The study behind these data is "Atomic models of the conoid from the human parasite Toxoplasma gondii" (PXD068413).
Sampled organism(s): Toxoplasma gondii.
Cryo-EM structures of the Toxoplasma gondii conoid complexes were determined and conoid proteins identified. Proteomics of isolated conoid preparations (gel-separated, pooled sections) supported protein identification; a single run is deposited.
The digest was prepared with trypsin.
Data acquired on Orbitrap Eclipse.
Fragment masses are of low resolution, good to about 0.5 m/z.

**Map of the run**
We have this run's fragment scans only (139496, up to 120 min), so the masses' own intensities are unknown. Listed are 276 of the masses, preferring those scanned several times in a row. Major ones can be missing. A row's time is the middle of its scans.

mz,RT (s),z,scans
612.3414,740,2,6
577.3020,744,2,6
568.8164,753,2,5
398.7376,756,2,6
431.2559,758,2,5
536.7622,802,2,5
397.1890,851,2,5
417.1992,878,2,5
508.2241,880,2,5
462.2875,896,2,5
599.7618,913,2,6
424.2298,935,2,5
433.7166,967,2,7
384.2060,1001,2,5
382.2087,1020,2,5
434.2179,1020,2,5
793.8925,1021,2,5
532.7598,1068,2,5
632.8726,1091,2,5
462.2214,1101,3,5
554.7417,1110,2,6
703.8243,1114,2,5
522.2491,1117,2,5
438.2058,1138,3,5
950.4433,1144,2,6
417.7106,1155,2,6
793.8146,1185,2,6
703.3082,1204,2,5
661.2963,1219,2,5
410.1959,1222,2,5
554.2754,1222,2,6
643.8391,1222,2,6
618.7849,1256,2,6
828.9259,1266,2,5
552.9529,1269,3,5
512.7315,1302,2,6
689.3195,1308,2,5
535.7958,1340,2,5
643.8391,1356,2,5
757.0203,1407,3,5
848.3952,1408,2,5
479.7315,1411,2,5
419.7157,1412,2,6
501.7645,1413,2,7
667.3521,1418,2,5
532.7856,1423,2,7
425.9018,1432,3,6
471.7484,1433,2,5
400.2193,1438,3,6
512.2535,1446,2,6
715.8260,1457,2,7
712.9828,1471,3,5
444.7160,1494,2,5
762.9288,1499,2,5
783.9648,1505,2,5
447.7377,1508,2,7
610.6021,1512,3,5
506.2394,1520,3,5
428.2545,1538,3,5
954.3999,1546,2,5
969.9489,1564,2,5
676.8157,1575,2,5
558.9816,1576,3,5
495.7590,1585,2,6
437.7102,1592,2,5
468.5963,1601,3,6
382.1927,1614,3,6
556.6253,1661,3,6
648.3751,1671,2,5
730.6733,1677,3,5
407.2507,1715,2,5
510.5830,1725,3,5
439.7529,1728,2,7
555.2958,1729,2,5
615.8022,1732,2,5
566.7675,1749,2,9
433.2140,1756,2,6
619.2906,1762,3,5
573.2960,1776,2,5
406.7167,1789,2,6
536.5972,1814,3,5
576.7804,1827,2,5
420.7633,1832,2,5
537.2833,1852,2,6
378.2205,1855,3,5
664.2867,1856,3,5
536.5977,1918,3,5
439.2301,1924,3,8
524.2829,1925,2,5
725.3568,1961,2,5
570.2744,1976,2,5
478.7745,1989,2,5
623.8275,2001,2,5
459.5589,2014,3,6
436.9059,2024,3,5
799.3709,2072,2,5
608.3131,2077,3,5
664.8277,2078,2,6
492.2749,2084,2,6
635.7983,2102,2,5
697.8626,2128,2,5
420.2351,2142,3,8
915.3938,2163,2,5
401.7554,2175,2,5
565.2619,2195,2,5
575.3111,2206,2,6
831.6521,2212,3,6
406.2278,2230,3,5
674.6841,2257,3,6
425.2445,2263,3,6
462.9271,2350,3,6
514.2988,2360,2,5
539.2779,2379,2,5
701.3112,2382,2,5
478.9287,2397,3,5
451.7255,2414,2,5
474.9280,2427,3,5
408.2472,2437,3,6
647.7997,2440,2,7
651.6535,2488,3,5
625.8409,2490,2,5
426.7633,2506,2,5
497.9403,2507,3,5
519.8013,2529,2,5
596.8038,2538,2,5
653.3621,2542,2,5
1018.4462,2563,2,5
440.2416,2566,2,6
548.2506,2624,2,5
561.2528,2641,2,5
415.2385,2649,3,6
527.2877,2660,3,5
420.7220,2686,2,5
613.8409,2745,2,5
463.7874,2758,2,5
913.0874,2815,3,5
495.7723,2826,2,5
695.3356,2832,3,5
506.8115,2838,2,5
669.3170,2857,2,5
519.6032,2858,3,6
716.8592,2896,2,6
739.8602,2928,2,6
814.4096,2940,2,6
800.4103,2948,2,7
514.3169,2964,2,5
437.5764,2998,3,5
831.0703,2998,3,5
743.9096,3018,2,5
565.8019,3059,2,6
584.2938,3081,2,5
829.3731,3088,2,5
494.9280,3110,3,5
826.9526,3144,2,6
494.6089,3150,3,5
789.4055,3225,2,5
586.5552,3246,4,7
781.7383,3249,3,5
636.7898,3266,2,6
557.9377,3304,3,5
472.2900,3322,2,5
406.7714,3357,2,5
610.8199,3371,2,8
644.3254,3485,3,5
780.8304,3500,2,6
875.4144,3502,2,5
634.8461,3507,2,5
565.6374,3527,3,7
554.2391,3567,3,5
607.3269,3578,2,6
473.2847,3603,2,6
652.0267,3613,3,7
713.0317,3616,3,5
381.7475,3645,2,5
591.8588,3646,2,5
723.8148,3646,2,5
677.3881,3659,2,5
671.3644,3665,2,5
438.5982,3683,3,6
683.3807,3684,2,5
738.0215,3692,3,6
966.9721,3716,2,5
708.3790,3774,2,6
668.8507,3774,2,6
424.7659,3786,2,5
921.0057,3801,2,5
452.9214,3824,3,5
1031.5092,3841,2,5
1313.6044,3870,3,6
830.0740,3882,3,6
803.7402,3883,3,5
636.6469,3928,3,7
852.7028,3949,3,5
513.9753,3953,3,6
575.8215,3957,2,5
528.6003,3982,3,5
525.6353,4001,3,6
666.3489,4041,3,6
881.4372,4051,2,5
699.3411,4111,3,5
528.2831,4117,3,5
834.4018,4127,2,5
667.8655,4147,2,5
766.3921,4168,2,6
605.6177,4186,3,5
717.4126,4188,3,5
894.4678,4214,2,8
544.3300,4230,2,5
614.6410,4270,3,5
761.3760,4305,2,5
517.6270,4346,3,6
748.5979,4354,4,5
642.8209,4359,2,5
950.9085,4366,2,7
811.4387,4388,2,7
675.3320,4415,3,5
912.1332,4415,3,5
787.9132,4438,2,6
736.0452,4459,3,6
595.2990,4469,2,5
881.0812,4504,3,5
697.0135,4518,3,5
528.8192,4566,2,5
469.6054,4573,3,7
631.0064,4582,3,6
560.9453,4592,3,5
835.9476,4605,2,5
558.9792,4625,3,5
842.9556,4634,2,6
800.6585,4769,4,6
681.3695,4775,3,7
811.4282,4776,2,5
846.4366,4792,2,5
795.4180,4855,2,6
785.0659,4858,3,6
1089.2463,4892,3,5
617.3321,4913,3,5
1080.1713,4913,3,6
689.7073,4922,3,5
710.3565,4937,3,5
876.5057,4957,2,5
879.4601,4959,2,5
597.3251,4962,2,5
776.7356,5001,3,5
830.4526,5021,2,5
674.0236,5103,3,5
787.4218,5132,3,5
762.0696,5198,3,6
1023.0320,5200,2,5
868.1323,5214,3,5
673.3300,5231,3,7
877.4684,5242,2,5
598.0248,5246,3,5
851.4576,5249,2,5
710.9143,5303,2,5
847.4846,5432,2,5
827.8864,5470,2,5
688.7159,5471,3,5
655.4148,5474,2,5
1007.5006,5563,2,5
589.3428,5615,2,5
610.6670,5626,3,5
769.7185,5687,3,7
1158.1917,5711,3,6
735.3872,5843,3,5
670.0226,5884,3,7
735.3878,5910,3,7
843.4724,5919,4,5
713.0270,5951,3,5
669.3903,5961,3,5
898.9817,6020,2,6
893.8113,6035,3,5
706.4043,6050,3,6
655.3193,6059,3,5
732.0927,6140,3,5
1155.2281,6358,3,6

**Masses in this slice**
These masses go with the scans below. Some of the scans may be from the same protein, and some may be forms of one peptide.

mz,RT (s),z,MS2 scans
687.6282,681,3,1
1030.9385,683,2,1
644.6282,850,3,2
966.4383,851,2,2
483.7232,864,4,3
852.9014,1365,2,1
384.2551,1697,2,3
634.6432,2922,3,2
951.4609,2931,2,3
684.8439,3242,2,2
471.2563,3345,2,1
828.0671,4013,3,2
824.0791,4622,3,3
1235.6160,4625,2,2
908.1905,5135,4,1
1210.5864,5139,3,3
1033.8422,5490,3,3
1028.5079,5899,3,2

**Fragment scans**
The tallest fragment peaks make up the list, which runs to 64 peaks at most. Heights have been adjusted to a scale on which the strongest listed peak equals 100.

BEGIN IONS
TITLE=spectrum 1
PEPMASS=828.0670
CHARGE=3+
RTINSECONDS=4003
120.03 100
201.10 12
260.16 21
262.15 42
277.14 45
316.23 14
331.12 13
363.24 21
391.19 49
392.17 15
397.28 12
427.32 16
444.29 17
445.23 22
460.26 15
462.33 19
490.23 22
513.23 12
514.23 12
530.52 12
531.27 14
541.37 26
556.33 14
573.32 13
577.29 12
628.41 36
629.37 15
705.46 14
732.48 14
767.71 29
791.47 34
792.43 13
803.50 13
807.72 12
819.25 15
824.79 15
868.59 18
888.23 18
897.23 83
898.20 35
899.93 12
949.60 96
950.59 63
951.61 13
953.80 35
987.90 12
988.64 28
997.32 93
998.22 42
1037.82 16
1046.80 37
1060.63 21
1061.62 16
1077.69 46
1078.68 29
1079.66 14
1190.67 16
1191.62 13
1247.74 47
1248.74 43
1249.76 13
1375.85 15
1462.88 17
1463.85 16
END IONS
What each peak is:
- y2 +LK, 260.16
- y3 +H, 397.28
- y5 +GS, 541.37
- y6 +S, 628.41
- y7 +Y, 791.47
- y9 +GT, 949.60
- y10 +Q, 1077.69
- y11 +L, 1190.67
- y12 +G, 1247.74
- y13 +Q, 1375.85
- y14 +S, 1462.88
- y16²⁺ +DA, 824.79
- y17²⁺ +S, 868.59
- y18²⁺ +G, 897.23
- y19²⁺ +L, 953.80
- y20²⁺ +S, 997.32
- y21²⁺ +V, 1046.80
- b3 +GGF, 262.15
- b4 +E, 391.19
- b5 +V, 490.23
- b6 +S, 577.29
- y10-NH3, 1060.63
- a4, 363.24
- a5, 462.33
- y15²⁺ or b16²⁺, 767.71
- imm(F), 120.03
- b4 M+1, 392.17
- y6 M+1, 629.37
- y7 M+1, 792.43
- y9 M+1, 950.59
- y10-NH3 M+1, 1061.62
- y10 M+1, 1078.68
- y11 M+1, 1191.62
- y12 M+1, 1248.74
- y14 M+1, 1463.85
Putative IDs:
1. GGFEVSLGSDASQGLQGTYSGSHLK (firm)
From: Uncharacterized protein (TGRH88_039720, A0A7J6JYY2)

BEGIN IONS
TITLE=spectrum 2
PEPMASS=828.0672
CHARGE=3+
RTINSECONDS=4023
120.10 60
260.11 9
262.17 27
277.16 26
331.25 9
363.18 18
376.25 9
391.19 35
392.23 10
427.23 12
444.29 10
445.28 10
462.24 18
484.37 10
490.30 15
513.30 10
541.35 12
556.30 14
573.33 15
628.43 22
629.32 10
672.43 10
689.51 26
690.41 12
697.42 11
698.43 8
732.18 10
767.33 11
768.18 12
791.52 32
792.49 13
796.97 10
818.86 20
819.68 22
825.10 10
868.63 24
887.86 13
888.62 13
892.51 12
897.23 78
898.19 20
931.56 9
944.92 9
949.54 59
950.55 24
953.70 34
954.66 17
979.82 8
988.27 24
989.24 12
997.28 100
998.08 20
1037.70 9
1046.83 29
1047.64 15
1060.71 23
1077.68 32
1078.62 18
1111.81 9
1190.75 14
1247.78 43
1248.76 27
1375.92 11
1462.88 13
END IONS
The same precursor as scan 1 and at about the same time. Recurring here: that scan's y13, y14, y16²⁺, y17²⁺, y18²⁺, y19²⁺, y20²⁺ and y21²⁺.
What each peak is:
- y4, 484.37
- y5 +G, 541.35
- y6 +S, 628.43
- y7 +Y, 791.52
- y8 +T, 892.51
- y10 +QG, 1077.68
- y11 +L, 1190.75
- y12 +G, 1247.78
- y13 +Q, 1375.92
- y14 +S, 1462.88
- y14²⁺, 732.18
- y16²⁺ +DA, 825.10
- y17²⁺ +S, 868.63
- y18²⁺ +G, 897.23
- y19²⁺ +L, 953.70
- y20²⁺ +S, 997.28
- y21²⁺ +V, 1046.83
- b3 +GGF, 262.17
- b4 +E, 391.19
- b5 +V, 490.30
- y21-H2O²⁺, 1037.70
- b7-H2O, 672.43
- y15²⁺ or b16²⁺, 767.33
- y9-H2O or b10-H2O, 931.56
- y9 or b10, 949.54
- imm(F), 120.10
- b4 M+1, 392.23
- y6 M+1, 629.32
- y7 M+1, 792.49
- y10 M+1, 1078.62
- y12 M+1, 1248.76
Putative IDs:
1. GGFEVSLGSDASQGLQGTYSGSHLK (firm)
From: Uncharacterized protein (TGRH88_039720, A0A7J6JYY2)

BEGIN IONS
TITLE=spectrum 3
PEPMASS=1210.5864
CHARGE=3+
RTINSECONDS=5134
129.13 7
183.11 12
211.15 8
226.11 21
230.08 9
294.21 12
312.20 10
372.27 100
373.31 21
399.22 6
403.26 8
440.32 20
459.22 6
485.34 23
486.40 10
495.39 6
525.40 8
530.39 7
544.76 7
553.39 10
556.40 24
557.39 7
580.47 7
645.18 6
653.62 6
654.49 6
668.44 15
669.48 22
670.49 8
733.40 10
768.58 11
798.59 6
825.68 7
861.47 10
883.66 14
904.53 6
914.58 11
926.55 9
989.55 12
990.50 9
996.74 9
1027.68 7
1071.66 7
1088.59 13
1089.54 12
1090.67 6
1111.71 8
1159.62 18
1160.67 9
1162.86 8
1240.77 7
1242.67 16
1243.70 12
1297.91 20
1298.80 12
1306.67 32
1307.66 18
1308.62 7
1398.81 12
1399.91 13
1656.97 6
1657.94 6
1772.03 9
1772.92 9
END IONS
What each peak is:
- y3 +PQK, 372.27
- y4 +L, 485.34
- y5 +A, 556.40
- y6 +I, 669.48
- y7 +V, 768.58
- y8 +D, 883.66
- y9 +I, 996.74
- y10 +D, 1111.71
- y11 +E, 1240.77
- y12 +G, 1297.91
- y13 +T, 1398.81
- y15 +EE, 1656.97
- y16 +D, 1772.03
- y21²⁺, 1162.86
- b4, 403.26
- b7 +KSD, 733.40
- b8 +Q, 861.47
- b9 +Q, 989.55
- b9²⁺, 495.39
- b10 +V, 1088.59
- b10²⁺, 544.76
- b11 +A, 1159.62
- b11²⁺, 580.47
- b12 +M[+15.9949], 1306.67
- b10-NH3, 1071.66
- y3 M+1, 373.31
- y4 M+1, 486.40
- y5 M+1, 557.39
- y6 M+1, 670.49
- b9 M+1, 990.50
- b11 M+1, 1160.67
- y12 M+1, 1298.80
- b12 M+1, 1307.66
- y15 M+1, 1657.94
- y16 M+1, 1772.92
Putative IDs:
1. TDGEKSDQQVAM[+15.9949]PLTQIDEETGEDIDVIALPQK (firm)
From: Uncharacterized protein (TGRH88_039720, A0A7J6JYY2)

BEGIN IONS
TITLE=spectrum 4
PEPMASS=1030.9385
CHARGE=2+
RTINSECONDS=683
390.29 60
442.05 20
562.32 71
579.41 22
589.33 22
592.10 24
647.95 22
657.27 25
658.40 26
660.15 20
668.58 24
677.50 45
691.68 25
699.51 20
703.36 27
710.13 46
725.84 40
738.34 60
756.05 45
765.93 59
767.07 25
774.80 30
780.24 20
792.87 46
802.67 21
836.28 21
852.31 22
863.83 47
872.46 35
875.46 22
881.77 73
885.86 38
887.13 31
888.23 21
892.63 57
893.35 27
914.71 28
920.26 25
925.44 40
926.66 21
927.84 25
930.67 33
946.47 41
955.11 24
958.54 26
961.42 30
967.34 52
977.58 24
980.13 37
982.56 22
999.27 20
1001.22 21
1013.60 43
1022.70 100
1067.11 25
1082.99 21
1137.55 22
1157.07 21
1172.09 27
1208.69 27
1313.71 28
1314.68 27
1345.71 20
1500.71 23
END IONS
What each peak is:
- y4, 390.29
- y6 +GD, 562.32
- y18²⁺, 967.34
- b5, 589.33
- b8 +QHA, 925.44
- y7-H2O, 658.40
- b6-H2O, 699.51
Putative IDs:
1. KTEDDQHAC[+57.0215]NSVNGDGTGR (good)
From: Uncharacterized protein (TGRH88_039720, A0A7J6JYY2)

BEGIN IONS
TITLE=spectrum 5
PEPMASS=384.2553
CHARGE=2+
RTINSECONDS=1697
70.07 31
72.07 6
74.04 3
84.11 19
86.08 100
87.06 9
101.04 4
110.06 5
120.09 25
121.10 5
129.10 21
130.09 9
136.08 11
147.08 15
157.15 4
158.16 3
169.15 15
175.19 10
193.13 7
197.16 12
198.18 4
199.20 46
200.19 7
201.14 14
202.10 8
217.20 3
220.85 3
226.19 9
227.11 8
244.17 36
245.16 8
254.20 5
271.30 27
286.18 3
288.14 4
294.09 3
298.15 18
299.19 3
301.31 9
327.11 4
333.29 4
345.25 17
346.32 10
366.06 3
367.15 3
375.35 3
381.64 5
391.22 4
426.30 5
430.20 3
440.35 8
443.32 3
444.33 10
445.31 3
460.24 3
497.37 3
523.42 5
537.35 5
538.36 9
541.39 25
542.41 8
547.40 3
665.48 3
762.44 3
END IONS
What each peak is:
- y1 +K, 147.08
- y2 +P, 244.17
- y3 +T, 345.25
- y4 +V, 444.33
- y5 +P, 541.39
- y5²⁺, 271.30
- y1-H2O, 129.10
- y2-H2O, 226.19
- y4-H2O, 426.30
- y5-H2O, 523.42
- a2, 199.20
- imm(P), 70.07
- imm(V), 72.07
- y4 M+1, 445.31
- y5 M+1, 542.41
Putative IDs:
1. LLPVTPK (good)
From: Uncharacterized protein (TGRH88_039720, A0A7J6JYY2)

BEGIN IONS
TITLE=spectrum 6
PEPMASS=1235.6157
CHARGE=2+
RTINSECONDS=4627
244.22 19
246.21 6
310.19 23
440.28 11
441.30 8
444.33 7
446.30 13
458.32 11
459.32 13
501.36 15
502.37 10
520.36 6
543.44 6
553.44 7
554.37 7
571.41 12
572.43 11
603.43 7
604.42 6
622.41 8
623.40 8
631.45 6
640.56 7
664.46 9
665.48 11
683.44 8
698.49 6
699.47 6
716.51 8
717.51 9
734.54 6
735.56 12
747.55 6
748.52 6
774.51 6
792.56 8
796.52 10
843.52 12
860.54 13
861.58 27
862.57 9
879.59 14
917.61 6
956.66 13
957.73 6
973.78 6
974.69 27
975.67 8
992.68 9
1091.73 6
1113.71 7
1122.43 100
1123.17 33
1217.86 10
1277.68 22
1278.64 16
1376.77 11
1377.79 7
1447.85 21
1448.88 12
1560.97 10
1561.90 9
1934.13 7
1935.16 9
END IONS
What each peak is:
- y4, 446.30
- y6 +GQ, 631.45
- y9 +SAQ, 917.61
- y11 +SS, 1091.73
- y13 +GE, 1277.68
- y14 +V, 1376.77
- y15 +A, 1447.85
- y16 +I, 1560.97
- y19 +PLY, 1934.13
- y22²⁺ +PPD, 1122.43
- b8, 747.55
- y2-H2O, 244.22
- b6-NH3, 520.36
- y13 M+1, 1278.64
- y14 M+1, 1377.79
- y16 M+1, 1561.90
- y19 M+1, 1935.16
Putative IDs:
1. GVAPPDPLYIAVGESSSAQGQPSSR (good)
From: Uncharacterized protein (TGRH88_039720, A0A7J6JYY2)

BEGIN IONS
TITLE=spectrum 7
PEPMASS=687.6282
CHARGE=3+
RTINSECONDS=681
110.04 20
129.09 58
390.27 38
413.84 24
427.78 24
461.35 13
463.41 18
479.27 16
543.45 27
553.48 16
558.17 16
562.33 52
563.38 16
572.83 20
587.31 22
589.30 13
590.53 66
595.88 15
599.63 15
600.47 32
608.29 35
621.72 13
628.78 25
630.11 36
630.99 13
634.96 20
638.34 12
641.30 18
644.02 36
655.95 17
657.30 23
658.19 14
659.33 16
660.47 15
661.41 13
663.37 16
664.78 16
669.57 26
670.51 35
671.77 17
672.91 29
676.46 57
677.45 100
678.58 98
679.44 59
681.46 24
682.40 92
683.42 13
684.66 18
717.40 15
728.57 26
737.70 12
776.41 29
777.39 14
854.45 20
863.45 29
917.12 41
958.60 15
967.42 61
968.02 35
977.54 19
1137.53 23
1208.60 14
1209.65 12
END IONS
The same neutral mass as scan 4, in a different charge state and at about the same time. Recurring here: that scan's b5, y4 and y6.
What each peak is:
- y4, 390.27
- y6 +GD, 562.33
- y7 +N, 676.46
- y13²⁺, 672.91
- b5, 589.30
- b6 +Q, 717.40
- b7 +H, 854.45
- b7²⁺, 427.78
- b8²⁺ +A, 463.41
- b9²⁺ +C[+57.0215], 543.45
- b10²⁺ +N, 600.47
- b11²⁺ +S, 644.02
- b15³⁺, 558.17
- y7-NH3, 659.33
- b11-H2O²⁺, 634.96
- imm(H), 110.04
- y6 M+1, 563.38
Putative IDs:
1. KTEDDQHAC[+57.0215]NSVNGDGTGR (firm)
From: Uncharacterized protein (TGRH88_039720, A0A7J6JYY2)

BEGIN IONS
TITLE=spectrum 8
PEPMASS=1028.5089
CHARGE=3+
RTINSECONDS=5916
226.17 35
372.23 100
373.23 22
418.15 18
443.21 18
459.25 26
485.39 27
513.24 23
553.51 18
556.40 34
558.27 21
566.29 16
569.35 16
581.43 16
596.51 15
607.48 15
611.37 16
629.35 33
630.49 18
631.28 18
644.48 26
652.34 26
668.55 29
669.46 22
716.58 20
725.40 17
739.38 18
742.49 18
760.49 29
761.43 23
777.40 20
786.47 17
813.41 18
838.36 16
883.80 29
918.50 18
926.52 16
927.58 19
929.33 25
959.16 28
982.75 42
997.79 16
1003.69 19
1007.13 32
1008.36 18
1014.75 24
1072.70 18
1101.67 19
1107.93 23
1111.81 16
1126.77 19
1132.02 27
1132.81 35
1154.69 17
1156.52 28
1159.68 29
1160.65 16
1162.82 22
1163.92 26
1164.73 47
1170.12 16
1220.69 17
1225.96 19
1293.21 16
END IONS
Compared with scan 3, this peptide measures about 546.23 Da lighter. The peaks in common include that scan's y3, y4, y5, y6, y10 and y21²⁺. Shifted by that mass: scan 3's b12 to 760.49 (b7 here).
What each peak is:
- y3 +PQK, 372.23
- y4 +L, 485.39
- y5 +A, 556.40
- y6 +I, 669.46
- y10, 1111.81
- y18²⁺, 1007.13
- y21²⁺ +PLT, 1162.82
- b4, 459.25
- b5 +V, 558.27
- b6 +A, 629.35
- b7 +M, 760.49
- b6-H2O, 611.37
- y3 M+1, 373.23
Putative IDs:
1. SDQQVAMPLTQIDEETGEDIDVIALPQK (good)
From: Uncharacterized protein (TGRH88_039720, A0A7J6JYY2)

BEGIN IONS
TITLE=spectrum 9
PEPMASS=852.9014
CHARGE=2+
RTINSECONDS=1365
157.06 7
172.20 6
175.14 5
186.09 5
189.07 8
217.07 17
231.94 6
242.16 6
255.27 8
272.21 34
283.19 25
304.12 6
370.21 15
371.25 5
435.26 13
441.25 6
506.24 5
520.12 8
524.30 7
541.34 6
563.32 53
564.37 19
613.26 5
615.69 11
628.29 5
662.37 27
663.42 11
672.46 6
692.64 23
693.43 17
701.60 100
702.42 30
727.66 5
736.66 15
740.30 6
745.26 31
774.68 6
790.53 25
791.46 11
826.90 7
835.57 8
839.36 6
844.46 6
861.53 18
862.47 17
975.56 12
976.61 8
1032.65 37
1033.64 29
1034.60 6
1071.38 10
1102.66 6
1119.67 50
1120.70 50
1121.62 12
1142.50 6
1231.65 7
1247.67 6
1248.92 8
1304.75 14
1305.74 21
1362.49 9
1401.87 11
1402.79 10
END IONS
What each peak is:
- y1 +R, 175.14
- y2 +P, 272.21
- y3 +Y, 435.26
- y4 +A, 506.24
- y5 +G, 563.32
- y6 +V, 662.37
- y7 +Q, 790.53
- y8 +A, 861.53
- y9 +N, 975.56
- y10 +G, 1032.65
- y11 +S, 1119.67
- y12 +Q, 1247.67
- y13 +G, 1304.75
- y14 +P, 1401.87
- y14²⁺, 701.60
- y15²⁺ +S, 745.26
- b2 +SE, 217.07
- b3 +S, 304.12
- b12, 1142.50
- y1-H2O, 157.06
- y2-NH3, 255.27
- y11-NH3, 1102.66
- y14-H2O²⁺, 692.64
- b5-NH3, 441.25
- a2, 189.07
- y5 M+1, 564.37
- y6 M+1, 663.42
- y7 M+1, 791.46
- y9 M+1, 976.61
- y10 M+1, 1033.64
- y14 M+1, 1402.79
Putative IDs:
1. SESPGQSGNAQVGAYPR (firm)
From: Uncharacterized protein (TGRH88_039720, A0A7J6JYY2)

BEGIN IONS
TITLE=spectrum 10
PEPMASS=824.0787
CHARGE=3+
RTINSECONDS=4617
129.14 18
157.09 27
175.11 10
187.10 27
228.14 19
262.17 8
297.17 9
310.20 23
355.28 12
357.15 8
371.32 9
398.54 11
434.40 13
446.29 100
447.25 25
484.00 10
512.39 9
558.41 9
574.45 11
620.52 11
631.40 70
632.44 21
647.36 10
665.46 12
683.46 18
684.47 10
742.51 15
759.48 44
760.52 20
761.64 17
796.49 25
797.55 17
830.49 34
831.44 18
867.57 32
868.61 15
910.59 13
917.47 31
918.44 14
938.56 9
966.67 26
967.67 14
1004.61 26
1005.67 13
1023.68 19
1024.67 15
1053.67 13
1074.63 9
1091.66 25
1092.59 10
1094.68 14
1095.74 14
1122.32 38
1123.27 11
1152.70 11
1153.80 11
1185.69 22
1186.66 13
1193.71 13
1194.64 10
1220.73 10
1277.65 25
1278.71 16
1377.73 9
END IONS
Same neutral mass as scan 6, in a different charge state and at about the same time. Recurring here: scan 6's y4, y6, y9, y11, y13 and y22²⁺.
What each peak is:
- y1 +R, 175.11
- y2 +S, 262.17
- y4 +PS, 446.29
- y5 +Q, 574.45
- y6 +G, 631.40
- y7 +Q, 759.48
- y8 +A, 830.49
- y9 +S, 917.47
- y10 +S, 1004.61
- y11 +S, 1091.66
- y12 +E, 1220.73
- y13 +G, 1277.65
- y22²⁺, 1122.32
- b3 +GVA, 228.14
- b9, 910.59
- b10 +I, 1023.68
- b11 +A, 1094.68
- b12 +V, 1193.71
- a2, 129.14
- b2 or y1-H2O, 157.09
- y4 M+1, 447.25
- y6 M+1, 632.44
- y7 M+1, 760.52
- y8 M+1, 831.44
- y9 M+1, 918.44
- y10 M+1, 1005.67
- b10 M+1, 1024.67
- y11 M+1, 1092.59
- b12 M+1, 1194.64
- y13 M+1, 1278.71
Putative IDs:
1. GVAPPDPLYIAVGESSSAQGQPSSR (firm)
From: Uncharacterized protein (TGRH88_039720, A0A7J6JYY2)

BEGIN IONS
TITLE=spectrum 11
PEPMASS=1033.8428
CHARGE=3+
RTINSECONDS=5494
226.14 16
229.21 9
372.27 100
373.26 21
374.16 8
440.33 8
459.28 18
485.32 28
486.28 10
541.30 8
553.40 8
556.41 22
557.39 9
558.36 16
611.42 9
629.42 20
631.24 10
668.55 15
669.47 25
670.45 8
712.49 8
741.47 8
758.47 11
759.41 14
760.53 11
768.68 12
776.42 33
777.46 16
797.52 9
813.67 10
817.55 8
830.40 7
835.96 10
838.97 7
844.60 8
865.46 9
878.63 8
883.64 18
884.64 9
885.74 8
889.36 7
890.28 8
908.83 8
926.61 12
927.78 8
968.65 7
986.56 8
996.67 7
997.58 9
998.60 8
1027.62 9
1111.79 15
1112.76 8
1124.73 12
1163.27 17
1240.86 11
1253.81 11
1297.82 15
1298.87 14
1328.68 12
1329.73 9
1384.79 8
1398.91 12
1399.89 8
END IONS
Compared with scan 8, the neutral mass is about 16.00 Da heavier. The peaks in common include scan 8's b4, b5, b6, y3, y4, y5, y6 and y10. Shifted by that mass: scan 8's b7 to 776.42.
What each peak is:
- y3 +PQK, 372.27
- y4 +L, 485.32
- y5 +A, 556.41
- y6 +I, 669.47
- y7 +V, 768.68
- y8 +D, 883.64
- y9 +I, 996.67
- y10 +D, 1111.79
- y11 +E, 1240.86
- y12 +G, 1297.82
- y13 +T, 1398.91
- b4, 459.28
- b5 +V, 558.36
- b6 +A, 629.42
- b7 +M[+15.9949], 776.42
- b9 +PL, 986.56
- b12 +TQI, 1328.68
- b5-NH3, 541.30
- b6-H2O, 611.42
- b7-H2O, 758.47
- b7-NH3, 759.41
- b9-H2O, 968.65
- y3 M+1, 373.26
- y4 M+1, 486.28
- y5 M+1, 557.39
- y6 M+1, 670.45
- b7 M+1, 777.46
- y8 M+1, 884.64
- y10 M+1, 1112.76
- y12 M+1, 1298.87
- b12 M+1, 1329.73
- y13 M+1, 1399.89
Putative IDs:
1. SDQQVAM[+15.9949]PLTQIDEETGEDIDVIALPQK (firm)
From: Uncharacterized protein (TGRH88_039720, A0A7J6JYY2)

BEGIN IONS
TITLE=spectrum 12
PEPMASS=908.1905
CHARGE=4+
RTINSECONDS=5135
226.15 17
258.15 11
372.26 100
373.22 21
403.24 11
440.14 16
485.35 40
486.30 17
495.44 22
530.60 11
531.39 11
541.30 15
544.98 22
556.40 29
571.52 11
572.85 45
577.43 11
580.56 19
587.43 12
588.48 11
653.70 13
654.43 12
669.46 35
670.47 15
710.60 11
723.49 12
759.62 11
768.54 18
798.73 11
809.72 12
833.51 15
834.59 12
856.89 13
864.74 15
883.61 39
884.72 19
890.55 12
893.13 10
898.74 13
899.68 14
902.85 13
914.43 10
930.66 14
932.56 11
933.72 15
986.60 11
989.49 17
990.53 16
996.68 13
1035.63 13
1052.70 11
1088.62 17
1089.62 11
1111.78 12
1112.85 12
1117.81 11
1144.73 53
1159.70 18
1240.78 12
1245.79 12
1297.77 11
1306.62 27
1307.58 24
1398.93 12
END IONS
Same neutral mass as scan 3, in a different charge state and at about the same time. Recurring here: scan 3's y6, y7, y8, y9, y10, y11, y12 and y13.
What each peak is:
- y3 +PQK, 372.26
- y4 +L, 485.35
- y5 +A, 556.40
- y6 +I, 669.46
- y7 +V, 768.54
- y8 +D, 883.61
- y9 +I, 996.68
- y10 +D, 1111.78
- y11 +E, 1240.78
- y12 +G, 1297.77
- y13 +T, 1398.93
- b4, 403.24
- b9, 989.49
- b9²⁺, 495.44
- b10 +V, 1088.62
- b10²⁺, 544.98
- b11 +A, 1159.70
- b11²⁺, 580.56
- b12 +M[+15.9949], 1306.62
- b15²⁺ +PLT, 809.72
- y2-NH3, 258.15
- y3 M+1, 373.22
- y4 M+1, 486.30
- y6 M+1, 670.47
- y8 M+1, 884.72
- b10 M+1, 1089.62
- b12 M+1, 1307.58
Putative IDs:
1. TDGEKSDQQVAM[+15.9949]PLTQIDEETGEDIDVIALPQK (firm)
From: Uncharacterized protein (TGRH88_039720, A0A7J6JYY2)

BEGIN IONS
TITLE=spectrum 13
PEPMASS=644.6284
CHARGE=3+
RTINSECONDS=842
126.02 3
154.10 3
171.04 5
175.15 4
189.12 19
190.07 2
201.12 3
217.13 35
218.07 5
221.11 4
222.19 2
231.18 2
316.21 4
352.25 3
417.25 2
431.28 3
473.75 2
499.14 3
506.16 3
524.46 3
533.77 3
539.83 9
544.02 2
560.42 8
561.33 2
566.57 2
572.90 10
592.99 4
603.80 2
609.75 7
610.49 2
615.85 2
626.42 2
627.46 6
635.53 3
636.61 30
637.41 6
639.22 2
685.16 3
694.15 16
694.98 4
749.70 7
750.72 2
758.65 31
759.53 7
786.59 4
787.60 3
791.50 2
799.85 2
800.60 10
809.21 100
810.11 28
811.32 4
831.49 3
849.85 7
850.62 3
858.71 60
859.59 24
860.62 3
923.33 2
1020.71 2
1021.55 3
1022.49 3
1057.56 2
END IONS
What each peak is:
- y1 +R, 175.15
- y5, 560.42
- y7 +RD, 831.49
- y8²⁺ +D, 473.75
- y9²⁺ +T, 524.46
- y10²⁺ +H, 592.99
- y11²⁺ +S, 636.61
- y12²⁺ +D, 694.15
- y13²⁺ +E, 758.65
- y14²⁺ +T, 809.21
- y14³⁺, 539.83
- y15²⁺ +V, 858.71
- y15³⁺, 572.90
- b2 +SE, 217.13
- b3 +V, 316.21
- b4 +T, 417.25
- a2, 189.12
- y5 M+1, 561.33
Putative IDs:
1. SEVTEDSHTDRDSQGLR (firm)
From: Uncharacterized protein (TGRH88_039720, A0A7J6JYY2)

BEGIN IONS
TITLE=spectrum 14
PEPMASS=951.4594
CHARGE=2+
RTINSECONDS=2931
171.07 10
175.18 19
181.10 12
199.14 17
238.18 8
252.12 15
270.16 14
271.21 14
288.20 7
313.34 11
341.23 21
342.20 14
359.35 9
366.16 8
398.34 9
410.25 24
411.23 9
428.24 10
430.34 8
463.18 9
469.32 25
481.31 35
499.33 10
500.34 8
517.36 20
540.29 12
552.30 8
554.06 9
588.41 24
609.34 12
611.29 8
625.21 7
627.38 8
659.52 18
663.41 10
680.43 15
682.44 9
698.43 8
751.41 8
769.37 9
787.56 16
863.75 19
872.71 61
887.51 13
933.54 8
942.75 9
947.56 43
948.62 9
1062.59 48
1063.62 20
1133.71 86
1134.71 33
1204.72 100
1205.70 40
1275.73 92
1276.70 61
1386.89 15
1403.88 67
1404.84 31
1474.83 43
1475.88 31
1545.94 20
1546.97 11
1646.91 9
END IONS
What each peak is:
- y1 +R, 175.18
- y2 +L, 288.20
- y3 +A, 359.35
- y4 +A, 430.34
- y5 +S, 517.36
- y6 +A, 588.41
- y7 +A, 659.52
- y8 +Q, 787.56
- y9 +C[+57.0215], 947.56
- y10 +D, 1062.59
- y11 +A, 1133.71
- y12 +A, 1204.72
- y13 +A, 1275.73
- y14 +Q, 1403.88
- y15 +A, 1474.83
- y16 +A, 1545.94
- y17 +T, 1646.91
- y18²⁺ +P, 872.71
- b5, 428.24
- b6 +A, 499.33
- b7 +Q, 627.38
- b8 +A, 698.43
- b9 +A, 769.37
- y2-NH3, 271.21
- y18-H2O²⁺, 863.75
- b3-H2O, 238.18
- b5-H2O, 410.25
- b6-H2O, 481.31
- b7-H2O, 609.34
- b8-H2O, 680.43
- b9-H2O, 751.41
- precursor-H2O²⁺, 942.75
- b5-H2O M+1, 411.23
- y9 M+1, 948.62
- y10 M+1, 1063.62
- y11 M+1, 1134.71
- y12 M+1, 1205.70
- y13 M+1, 1276.70
- y14 M+1, 1404.84
- y15 M+1, 1475.88
- y16 M+1, 1546.97
Putative IDs:
1. GTPTAAQAAADC[+57.0215]QAASAALR (firm)
From: Uncharacterized protein (TGRH88_039720, A0A7J6JYY2)

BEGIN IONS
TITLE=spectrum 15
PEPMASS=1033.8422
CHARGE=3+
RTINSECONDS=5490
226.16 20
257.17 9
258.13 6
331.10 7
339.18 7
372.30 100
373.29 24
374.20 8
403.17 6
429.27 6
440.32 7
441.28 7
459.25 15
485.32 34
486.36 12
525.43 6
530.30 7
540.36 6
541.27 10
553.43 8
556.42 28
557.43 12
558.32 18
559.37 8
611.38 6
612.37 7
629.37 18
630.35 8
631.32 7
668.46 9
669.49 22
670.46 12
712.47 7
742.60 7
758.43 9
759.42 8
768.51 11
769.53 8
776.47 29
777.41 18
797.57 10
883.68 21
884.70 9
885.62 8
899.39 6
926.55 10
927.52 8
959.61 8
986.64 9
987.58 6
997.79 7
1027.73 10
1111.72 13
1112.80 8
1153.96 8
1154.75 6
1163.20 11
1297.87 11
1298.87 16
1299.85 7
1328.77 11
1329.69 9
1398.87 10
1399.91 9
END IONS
Same precursor as scan 11 and at about the same time. The peaks in common include that scan's y4, y5, y6, y7, y8, y10, y12 and y13.
What each peak is:
- y3 +PQK, 372.30
- y4 +L, 485.32
- y5 +A, 556.42
- y6 +I, 669.49
- y7 +V, 768.51
- y8 +D, 883.68
- y10 +DI, 1111.72
- y12 +GE, 1297.87
- y13 +T, 1398.87
- b3 +SDQ, 331.10
- b4 +Q, 459.25
- b5 +V, 558.32
- b6 +A, 629.37
- b7 +M[+15.9949], 776.47
- b12, 1328.77
- y2-H2O, 257.17
- b4-H2O, 441.28
- b5-H2O, 540.36
- b5-NH3, 541.27
- b6-H2O, 611.38
- b6-NH3, 612.37
- b7-H2O, 758.43
- a5, 530.30
- y3 M+1, 373.29
- y4 M+1, 486.36
- y5 M+1, 557.43
- b5 M+1, 559.37
- b6 M+1, 630.35
- y6 M+1, 670.46
- b7 M+1, 777.41
- y8 M+1, 884.70
- y10 M+1, 1112.80
- b12 M+1, 1329.69
- y13 M+1, 1399.91
Putative IDs:
1. SDQQVAM[+15.9949]PLTQIDEETGEDIDVIALPQK (firm)
From: Uncharacterized protein (TGRH88_039720, A0A7J6JYY2)

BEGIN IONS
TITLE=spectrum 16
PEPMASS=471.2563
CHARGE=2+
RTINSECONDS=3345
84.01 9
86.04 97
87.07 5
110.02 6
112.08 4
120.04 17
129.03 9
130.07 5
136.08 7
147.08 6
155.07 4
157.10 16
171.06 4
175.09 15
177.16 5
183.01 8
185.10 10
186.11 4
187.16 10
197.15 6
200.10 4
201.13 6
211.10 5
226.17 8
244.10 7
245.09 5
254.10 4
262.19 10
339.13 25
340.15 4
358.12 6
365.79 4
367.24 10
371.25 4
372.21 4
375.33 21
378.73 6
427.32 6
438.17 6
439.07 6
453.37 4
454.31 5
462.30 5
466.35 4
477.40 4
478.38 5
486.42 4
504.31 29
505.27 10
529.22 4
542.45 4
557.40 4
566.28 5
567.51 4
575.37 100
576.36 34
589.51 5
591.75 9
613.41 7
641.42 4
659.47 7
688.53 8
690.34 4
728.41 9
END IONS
What each peak is:
- y1 +R, 175.09
- y2 +S, 262.19
- y3 +L, 375.33
- y4 +E, 504.31
- y5 +A, 575.37
- y6 +I, 688.53
- b1 +[-17.0265]-Q, 112.08
- b2 +A, 183.01
- b3 +A, 254.10
- b4 +I, 367.24
- b5 +A, 438.17
- y1-H2O, 157.10
- y5-H2O, 557.40
- a1, 84.01
- a2, 155.07
- a3, 226.17
- imm(L/I), 86.04
- y4 M+1, 505.27
- y5 M+1, 576.36
Putative IDs:
1. [-17.0265]-QAAIAELSR (firm)
From: Uncharacterized protein (TGRH88_039720, A0A7J6JYY2)

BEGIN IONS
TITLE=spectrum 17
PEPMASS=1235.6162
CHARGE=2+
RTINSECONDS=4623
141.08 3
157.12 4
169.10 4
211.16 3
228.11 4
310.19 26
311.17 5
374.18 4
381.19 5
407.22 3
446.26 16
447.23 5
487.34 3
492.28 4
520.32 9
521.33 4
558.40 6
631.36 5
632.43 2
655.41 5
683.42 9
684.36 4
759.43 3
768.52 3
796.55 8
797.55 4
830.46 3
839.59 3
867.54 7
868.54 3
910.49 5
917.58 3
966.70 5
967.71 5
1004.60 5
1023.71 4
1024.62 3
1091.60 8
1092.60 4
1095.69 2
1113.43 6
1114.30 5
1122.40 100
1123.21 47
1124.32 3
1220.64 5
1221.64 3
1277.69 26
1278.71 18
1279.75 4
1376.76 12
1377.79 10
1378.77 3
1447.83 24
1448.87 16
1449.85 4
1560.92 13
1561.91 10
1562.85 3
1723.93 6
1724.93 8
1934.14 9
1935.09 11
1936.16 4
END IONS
Same precursor as scan 6 and at about the same time. The peaks in common include scan 6's y9, y11, y13, y14, y15, y16, y19 and y22²⁺.
What each peak is:
- y4, 446.26
- y6 +GQ, 631.36
- y7 +Q, 759.43
- y8 +A, 830.46
- y9 +S, 917.58
- y10 +S, 1004.60
- y11 +S, 1091.60
- y12 +E, 1220.64
- y13 +G, 1277.69
- y14 +V, 1376.76
- y15 +A, 1447.83
- y16 +I, 1560.92
- y17 +Y, 1723.93
- y19 +PL, 1934.14
- y22²⁺ +PPD, 1122.40
- b3 +GVA, 228.11
- b9, 910.49
- b10 +I, 1023.71
- b6-NH3, 520.32
- y4 M+1, 447.23
- b6-NH3 M+1, 521.33
- y6 M+1, 632.43
- b10 M+1, 1024.62
- y11 M+1, 1092.60
- y12 M+1, 1221.64
- y13 M+1, 1278.71
- y14 M+1, 1377.79
- y16 M+1, 1561.91
- y17 M+1, 1724.93
- y19 M+1, 1935.09
Putative IDs:
1. GVAPPDPLYIAVGESSSAQGQPSSR (firm)
From: Uncharacterized protein (TGRH88_039720, A0A7J6JYY2)

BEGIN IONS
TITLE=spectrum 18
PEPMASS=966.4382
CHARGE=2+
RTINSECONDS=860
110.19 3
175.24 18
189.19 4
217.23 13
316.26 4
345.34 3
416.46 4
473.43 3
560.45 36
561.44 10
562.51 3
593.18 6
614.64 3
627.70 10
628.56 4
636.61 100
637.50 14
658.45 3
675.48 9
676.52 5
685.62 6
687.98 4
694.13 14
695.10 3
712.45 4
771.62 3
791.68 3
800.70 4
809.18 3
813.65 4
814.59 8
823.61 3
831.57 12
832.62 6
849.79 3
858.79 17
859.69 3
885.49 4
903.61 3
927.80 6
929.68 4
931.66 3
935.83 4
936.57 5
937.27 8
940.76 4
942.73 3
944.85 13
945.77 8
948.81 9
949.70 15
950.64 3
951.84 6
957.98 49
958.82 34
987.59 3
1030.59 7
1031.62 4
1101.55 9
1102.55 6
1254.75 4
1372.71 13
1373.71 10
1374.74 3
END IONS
The same neutral mass as scan 13, in a different charge state and at about the same time. Shared peaks include that scan's b3, y1, y5, y7, y11²⁺, y12²⁺, y14²⁺ and y15²⁺.
What each peak is:
- y1 +R, 175.24
- y3 +GL, 345.34
- y4 +Q, 473.43
- y5 +S, 560.45
- y6 +D, 675.48
- y7 +R, 831.57
- y11²⁺, 636.61
- y12²⁺ +D, 694.13
- y14²⁺ +TE, 809.18
- y15²⁺ +V, 858.79
- b2 +SE, 217.23
- b3 +V, 316.26
- b8, 885.49
- b10 +TD, 1101.55
- b12 +RD, 1372.71
- y6-NH3, 658.45
- y7-H2O, 813.65
- y7-NH3, 814.59
- y9-NH3, 1030.59
- y11-NH3, 1254.75
- y11-H2O²⁺, 627.70
- a2, 189.19
- imm(H), 110.19
- y5 M+1, 561.44
- y6 M+1, 676.52
- y7 M+1, 832.62
- y9-NH3 M+1, 1031.62
- b10 M+1, 1102.55
- b12 M+1, 1373.71
Putative IDs:
1. SEVTEDSHTDRDSQGLR (firm)
From: Uncharacterized protein (TGRH88_039720, A0A7J6JYY2)

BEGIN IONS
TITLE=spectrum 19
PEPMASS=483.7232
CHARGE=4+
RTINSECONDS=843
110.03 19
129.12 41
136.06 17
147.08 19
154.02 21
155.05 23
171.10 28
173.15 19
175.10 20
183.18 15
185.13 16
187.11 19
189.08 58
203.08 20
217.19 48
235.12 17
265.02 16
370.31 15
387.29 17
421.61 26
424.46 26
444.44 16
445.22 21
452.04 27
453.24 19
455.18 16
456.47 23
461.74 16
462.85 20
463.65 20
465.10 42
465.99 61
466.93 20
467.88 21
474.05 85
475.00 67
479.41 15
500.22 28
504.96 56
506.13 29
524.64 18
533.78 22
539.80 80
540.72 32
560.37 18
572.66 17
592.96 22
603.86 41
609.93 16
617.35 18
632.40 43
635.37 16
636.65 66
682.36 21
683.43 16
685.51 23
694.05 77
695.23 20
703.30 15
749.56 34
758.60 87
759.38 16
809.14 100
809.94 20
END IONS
Same neutral mass as scan 13, at another charge and at about the same time. Recurring here: scan 13's y5, y8²⁺, y10²⁺, y11²⁺, y12²⁺, y13²⁺, y14²⁺ and y14³⁺.
What each peak is:
- y1 +R, 175.10
- y5, 560.37
- y8²⁺ +DRD, 474.05
- y10²⁺ +HT, 592.96
- y11²⁺ +S, 636.65
- y12²⁺ +D, 694.05
- y13²⁺ +E, 758.60
- y14²⁺ +T, 809.14
- y14³⁺, 539.80
- b2 +SE, 217.19
- a2, 189.08
- precursor-H2O⁴⁺, 479.41
- imm(H), 110.03
Putative IDs:
1. SEVTEDSHTDRDSQGLR (firm)
From: Uncharacterized protein (TGRH88_039720, A0A7J6JYY2)

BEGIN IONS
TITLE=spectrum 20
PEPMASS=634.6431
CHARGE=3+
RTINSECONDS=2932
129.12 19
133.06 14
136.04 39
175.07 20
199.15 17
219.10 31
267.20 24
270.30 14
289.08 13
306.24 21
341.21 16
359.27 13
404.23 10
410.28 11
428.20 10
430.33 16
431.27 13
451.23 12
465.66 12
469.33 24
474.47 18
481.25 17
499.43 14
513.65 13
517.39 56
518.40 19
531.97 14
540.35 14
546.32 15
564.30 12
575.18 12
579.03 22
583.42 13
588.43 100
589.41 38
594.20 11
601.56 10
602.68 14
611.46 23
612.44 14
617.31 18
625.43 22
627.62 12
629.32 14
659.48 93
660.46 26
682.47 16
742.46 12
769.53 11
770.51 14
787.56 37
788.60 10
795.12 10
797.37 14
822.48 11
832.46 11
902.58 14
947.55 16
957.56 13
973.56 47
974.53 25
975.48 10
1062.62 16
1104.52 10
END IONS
Same neutral mass as scan 14, in a different charge state and at about the same time. Shared peaks include that scan's y3, y4, y5, y6, y7, y8, y9 and y10.
What each peak is:
- y1 +R, 175.07
- y3 +AL, 359.27
- y4 +A, 430.33
- y5 +S, 517.39
- y6 +A, 588.43
- y7 +A, 659.48
- y8 +Q, 787.56
- y9 +C[+57.0215], 947.55
- y9²⁺, 474.47
- y10 +D, 1062.62
- y10²⁺, 531.97
- b5, 428.20
- y2-H2O, 270.30
- y8-NH3, 770.51
- b5-H2O, 410.28
- b10-H2O, 822.48
- b11-H2O²⁺, 469.33
- b6 or y5-H2O, 499.43
- b9 or y8-H2O, 769.53
- y5 M+1, 518.40
- y6 M+1, 589.41
- y7 M+1, 660.46
- y8 M+1, 788.60
Putative IDs:
1. GTPTAAQAAADC[+57.0215]QAASAALR (firm)
From: Uncharacterized protein (TGRH88_039720, A0A7J6JYY2)

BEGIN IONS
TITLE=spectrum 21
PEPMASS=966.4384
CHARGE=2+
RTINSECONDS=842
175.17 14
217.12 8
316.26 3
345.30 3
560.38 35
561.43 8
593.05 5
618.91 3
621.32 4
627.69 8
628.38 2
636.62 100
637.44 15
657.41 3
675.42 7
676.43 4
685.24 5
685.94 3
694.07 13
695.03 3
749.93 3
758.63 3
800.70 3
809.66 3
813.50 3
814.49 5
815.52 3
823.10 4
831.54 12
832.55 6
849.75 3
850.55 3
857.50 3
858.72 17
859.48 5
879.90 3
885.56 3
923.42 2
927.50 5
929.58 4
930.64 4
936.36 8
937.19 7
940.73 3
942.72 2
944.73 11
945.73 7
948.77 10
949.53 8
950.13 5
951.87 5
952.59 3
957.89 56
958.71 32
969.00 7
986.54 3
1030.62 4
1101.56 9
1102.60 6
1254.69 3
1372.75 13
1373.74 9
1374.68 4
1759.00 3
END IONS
Same precursor as scan 18 and at about the same time. The peaks in common include scan 18's y1, y3, y5, y6, y7, y11²⁺, y12²⁺ and y15²⁺.
What each peak is:
- y1 +R, 175.17
- y3 +GL, 345.30
- y5 +SQ, 560.38
- y6 +D, 675.42
- y7 +R, 831.54
- y10²⁺ +HTD, 593.05
- y11²⁺ +S, 636.62
- y12²⁺ +D, 694.07
- y13²⁺ +E, 758.63
- y15²⁺ +VT, 858.72
- b2 +SE, 217.12
- b3 +V, 316.26
- b8, 885.56
- b9 +T, 986.54
- b10 +D, 1101.56
- b12 +RD, 1372.75
- y6-H2O, 657.41
- y7-H2O, 813.50
- y7-NH3, 814.49
- y8-NH3, 929.58
- y9-NH3, 1030.62
- y11-NH3, 1254.69
- a8, 857.50
- precursor-H2O²⁺, 957.89
- y5 M+1, 561.43
- y6 M+1, 676.43
- y7-NH3 M+1, 815.52
- y7 M+1, 832.55
- b10 M+1, 1102.60
- b12 M+1, 1373.74
Putative IDs:
1. SEVTEDSHTDRDSQGLR (firm)
From: Uncharacterized protein (TGRH88_039720, A0A7J6JYY2)

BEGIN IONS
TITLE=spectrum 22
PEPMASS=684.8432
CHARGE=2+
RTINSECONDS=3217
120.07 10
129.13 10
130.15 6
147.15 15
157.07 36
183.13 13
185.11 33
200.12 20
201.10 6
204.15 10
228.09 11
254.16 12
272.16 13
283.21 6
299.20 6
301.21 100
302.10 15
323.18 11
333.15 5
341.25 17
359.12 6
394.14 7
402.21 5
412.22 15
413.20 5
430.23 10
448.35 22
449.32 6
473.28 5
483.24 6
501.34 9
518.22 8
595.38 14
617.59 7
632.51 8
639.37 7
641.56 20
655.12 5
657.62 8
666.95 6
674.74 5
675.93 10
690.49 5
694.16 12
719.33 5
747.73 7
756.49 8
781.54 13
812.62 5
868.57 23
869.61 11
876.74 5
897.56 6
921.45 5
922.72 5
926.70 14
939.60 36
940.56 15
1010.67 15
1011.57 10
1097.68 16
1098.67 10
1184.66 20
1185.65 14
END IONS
What each peak is:
- y1 +K, 147.15
- y2 +G, 204.15
- y3 +P, 301.21
- y4 +F, 448.35
- y5 +F, 595.38
- y7 +SV, 781.54
- y8 +S, 868.57
- y9 +A, 939.60
- y10 +A, 1010.67
- y11 +S, 1097.68
- y12 +S, 1184.66
- y13²⁺ +P, 641.56
- b2 +SP, 185.11
- b3 +S, 272.16
- b4 +S, 359.12
- b5 +A, 430.23
- b6 +A, 501.34
- b10, 921.45
- y1-H2O, 129.13
- y3-H2O, 283.21
- y13-H2O²⁺, 632.51
- b3-H2O, 254.16
- b4-H2O, 341.25
- b5-H2O, 412.22
- b6-H2O, 483.24
- b9-H2O, 756.49
- a2, 157.07
- a5, 402.21
- a6, 473.28
- precursor-H2O²⁺, 675.93
- imm(F), 120.07
- y4 M+1, 449.32
- y8 M+1, 869.61
- y9 M+1, 940.56
- y10 M+1, 1011.57
- y11 M+1, 1098.67
- y12 M+1, 1185.65
Putative IDs:
1. SPSSAASSVFFPGK (firm)
From: Uncharacterized protein (TGRH88_039720, A0A7J6JYY2)

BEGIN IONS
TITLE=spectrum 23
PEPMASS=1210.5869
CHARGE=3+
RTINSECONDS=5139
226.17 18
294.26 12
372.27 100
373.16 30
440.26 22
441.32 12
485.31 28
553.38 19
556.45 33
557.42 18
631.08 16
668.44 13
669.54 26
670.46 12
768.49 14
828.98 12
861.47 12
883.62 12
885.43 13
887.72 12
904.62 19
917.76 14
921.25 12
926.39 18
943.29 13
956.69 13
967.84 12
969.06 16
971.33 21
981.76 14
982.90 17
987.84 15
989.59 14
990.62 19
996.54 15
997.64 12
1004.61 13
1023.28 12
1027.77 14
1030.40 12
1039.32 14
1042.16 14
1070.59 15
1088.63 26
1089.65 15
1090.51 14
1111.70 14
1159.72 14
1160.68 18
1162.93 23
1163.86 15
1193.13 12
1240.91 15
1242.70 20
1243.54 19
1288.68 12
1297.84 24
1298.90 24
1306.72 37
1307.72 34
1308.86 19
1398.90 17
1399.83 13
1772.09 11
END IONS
Same precursor as scan 3 and at about the same time. Shared peaks include scan 3's y7, y8, y10, y11, y12, y13, y16 and y21²⁺.
What each peak is:
- y3 +PQK, 372.27
- y4 +L, 485.31
- y5 +A, 556.45
- y6 +I, 669.54
- y7 +V, 768.49
- y8 +D, 883.62
- y10 +DI, 1111.70
- y11 +E, 1240.91
- y12 +G, 1297.84
- y13 +T, 1398.90
- y15²⁺ +EE, 828.98
- y16 +D, 1772.09
- y17²⁺ +I, 943.29
- y21²⁺, 1162.93
- b8, 861.47
- b9 +Q, 989.59
- b10 +V, 1088.63
- b11 +A, 1159.72
- b12 +M[+15.9949], 1306.72
- b18²⁺, 987.84
- b10-H2O, 1070.59
- b12-H2O, 1288.68
- b17-H2O²⁺, 921.25
- y3 M+1, 373.16
- y6 M+1, 670.46
- b10 M+1, 1089.65
- y12 M+1, 1298.90
- b12 M+1, 1307.72
- y13 M+1, 1399.83
Putative IDs:
1. TDGEKSDQQVAM[+15.9949]PLTQIDEETGEDIDVIALPQK (firm)
From: Uncharacterized protein (TGRH88_039720, A0A7J6JYY2)

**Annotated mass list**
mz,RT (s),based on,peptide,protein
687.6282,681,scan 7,KTEDDQHAC[+57.0215]NSVNGDGTGR,Uncharacterized protein (A0A7J6JYY2)
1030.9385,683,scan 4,KTEDDQHAC[+57.0215]NSVNGDGTGR,Uncharacterized protein (A0A7J6JYY2)
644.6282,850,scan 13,SEVTEDSHTDRDSQGLR,Uncharacterized protein (A0A7J6JYY2)
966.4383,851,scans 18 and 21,SEVTEDSHTDRDSQGLR,Uncharacterized protein (A0A7J6JYY2)
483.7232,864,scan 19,SEVTEDSHTDRDSQGLR,Uncharacterized protein (A0A7J6JYY2)
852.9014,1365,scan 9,SESPGQSGNAQVGAYPR,Uncharacterized protein (A0A7J6JYY2)
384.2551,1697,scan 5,LLPVTPK,Uncharacterized protein (A0A7J6JYY2)
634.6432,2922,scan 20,GTPTAAQAAADC[+57.0215]QAASAALR,Uncharacterized protein (A0A7J6JYY2)
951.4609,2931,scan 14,GTPTAAQAAADC[+57.0215]QAASAALR,Uncharacterized protein (A0A7J6JYY2)
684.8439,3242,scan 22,SPSSAASSVFFPGK,Uncharacterized protein (A0A7J6JYY2)
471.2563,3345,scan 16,[-17.0265]-QAAIAELSR,Uncharacterized protein (A0A7J6JYY2)
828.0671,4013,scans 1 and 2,GGFEVSLGSDASQGLQGTYSGSHLK,Uncharacterized protein (A0A7J6JYY2)
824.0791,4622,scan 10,GVAPPDPLYIAVGESSSAQGQPSSR,Uncharacterized protein (A0A7J6JYY2)
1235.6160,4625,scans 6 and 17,GVAPPDPLYIAVGESSSAQGQPSSR,Uncharacterized protein (A0A7J6JYY2)
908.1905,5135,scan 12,TDGEKSDQQVAM[+15.9949]PLTQIDEETGEDIDVIALPQK,Uncharacterized protein (A0A7J6JYY2)
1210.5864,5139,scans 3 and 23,TDGEKSDQQVAM[+15.9949]PLTQIDEETGEDIDVIALPQK,Uncharacterized protein (A0A7J6JYY2)
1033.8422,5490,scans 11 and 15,SDQQVAM[+15.9949]PLTQIDEETGEDIDVIALPQK,Uncharacterized protein (A0A7J6JYY2)
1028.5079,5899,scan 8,SDQQVAMPLTQIDEETGEDIDVIALPQK,Uncharacterized protein (A0A7J6JYY2)

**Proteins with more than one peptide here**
- Scans 1, 2, 3, 4, 5, 6, 7, 8, 9, 10, 11, 12, 13, 14, 15, 16, 17, 18, 19, 20, 21, 22 and 23: 11 peptides of Uncharacterized protein (TGRH88_039720, A0A7J6JYY2). These scans cover residues 384-400, 406-424, 526-564, 595-659, 672-700 and 709-725 of its 931 residues.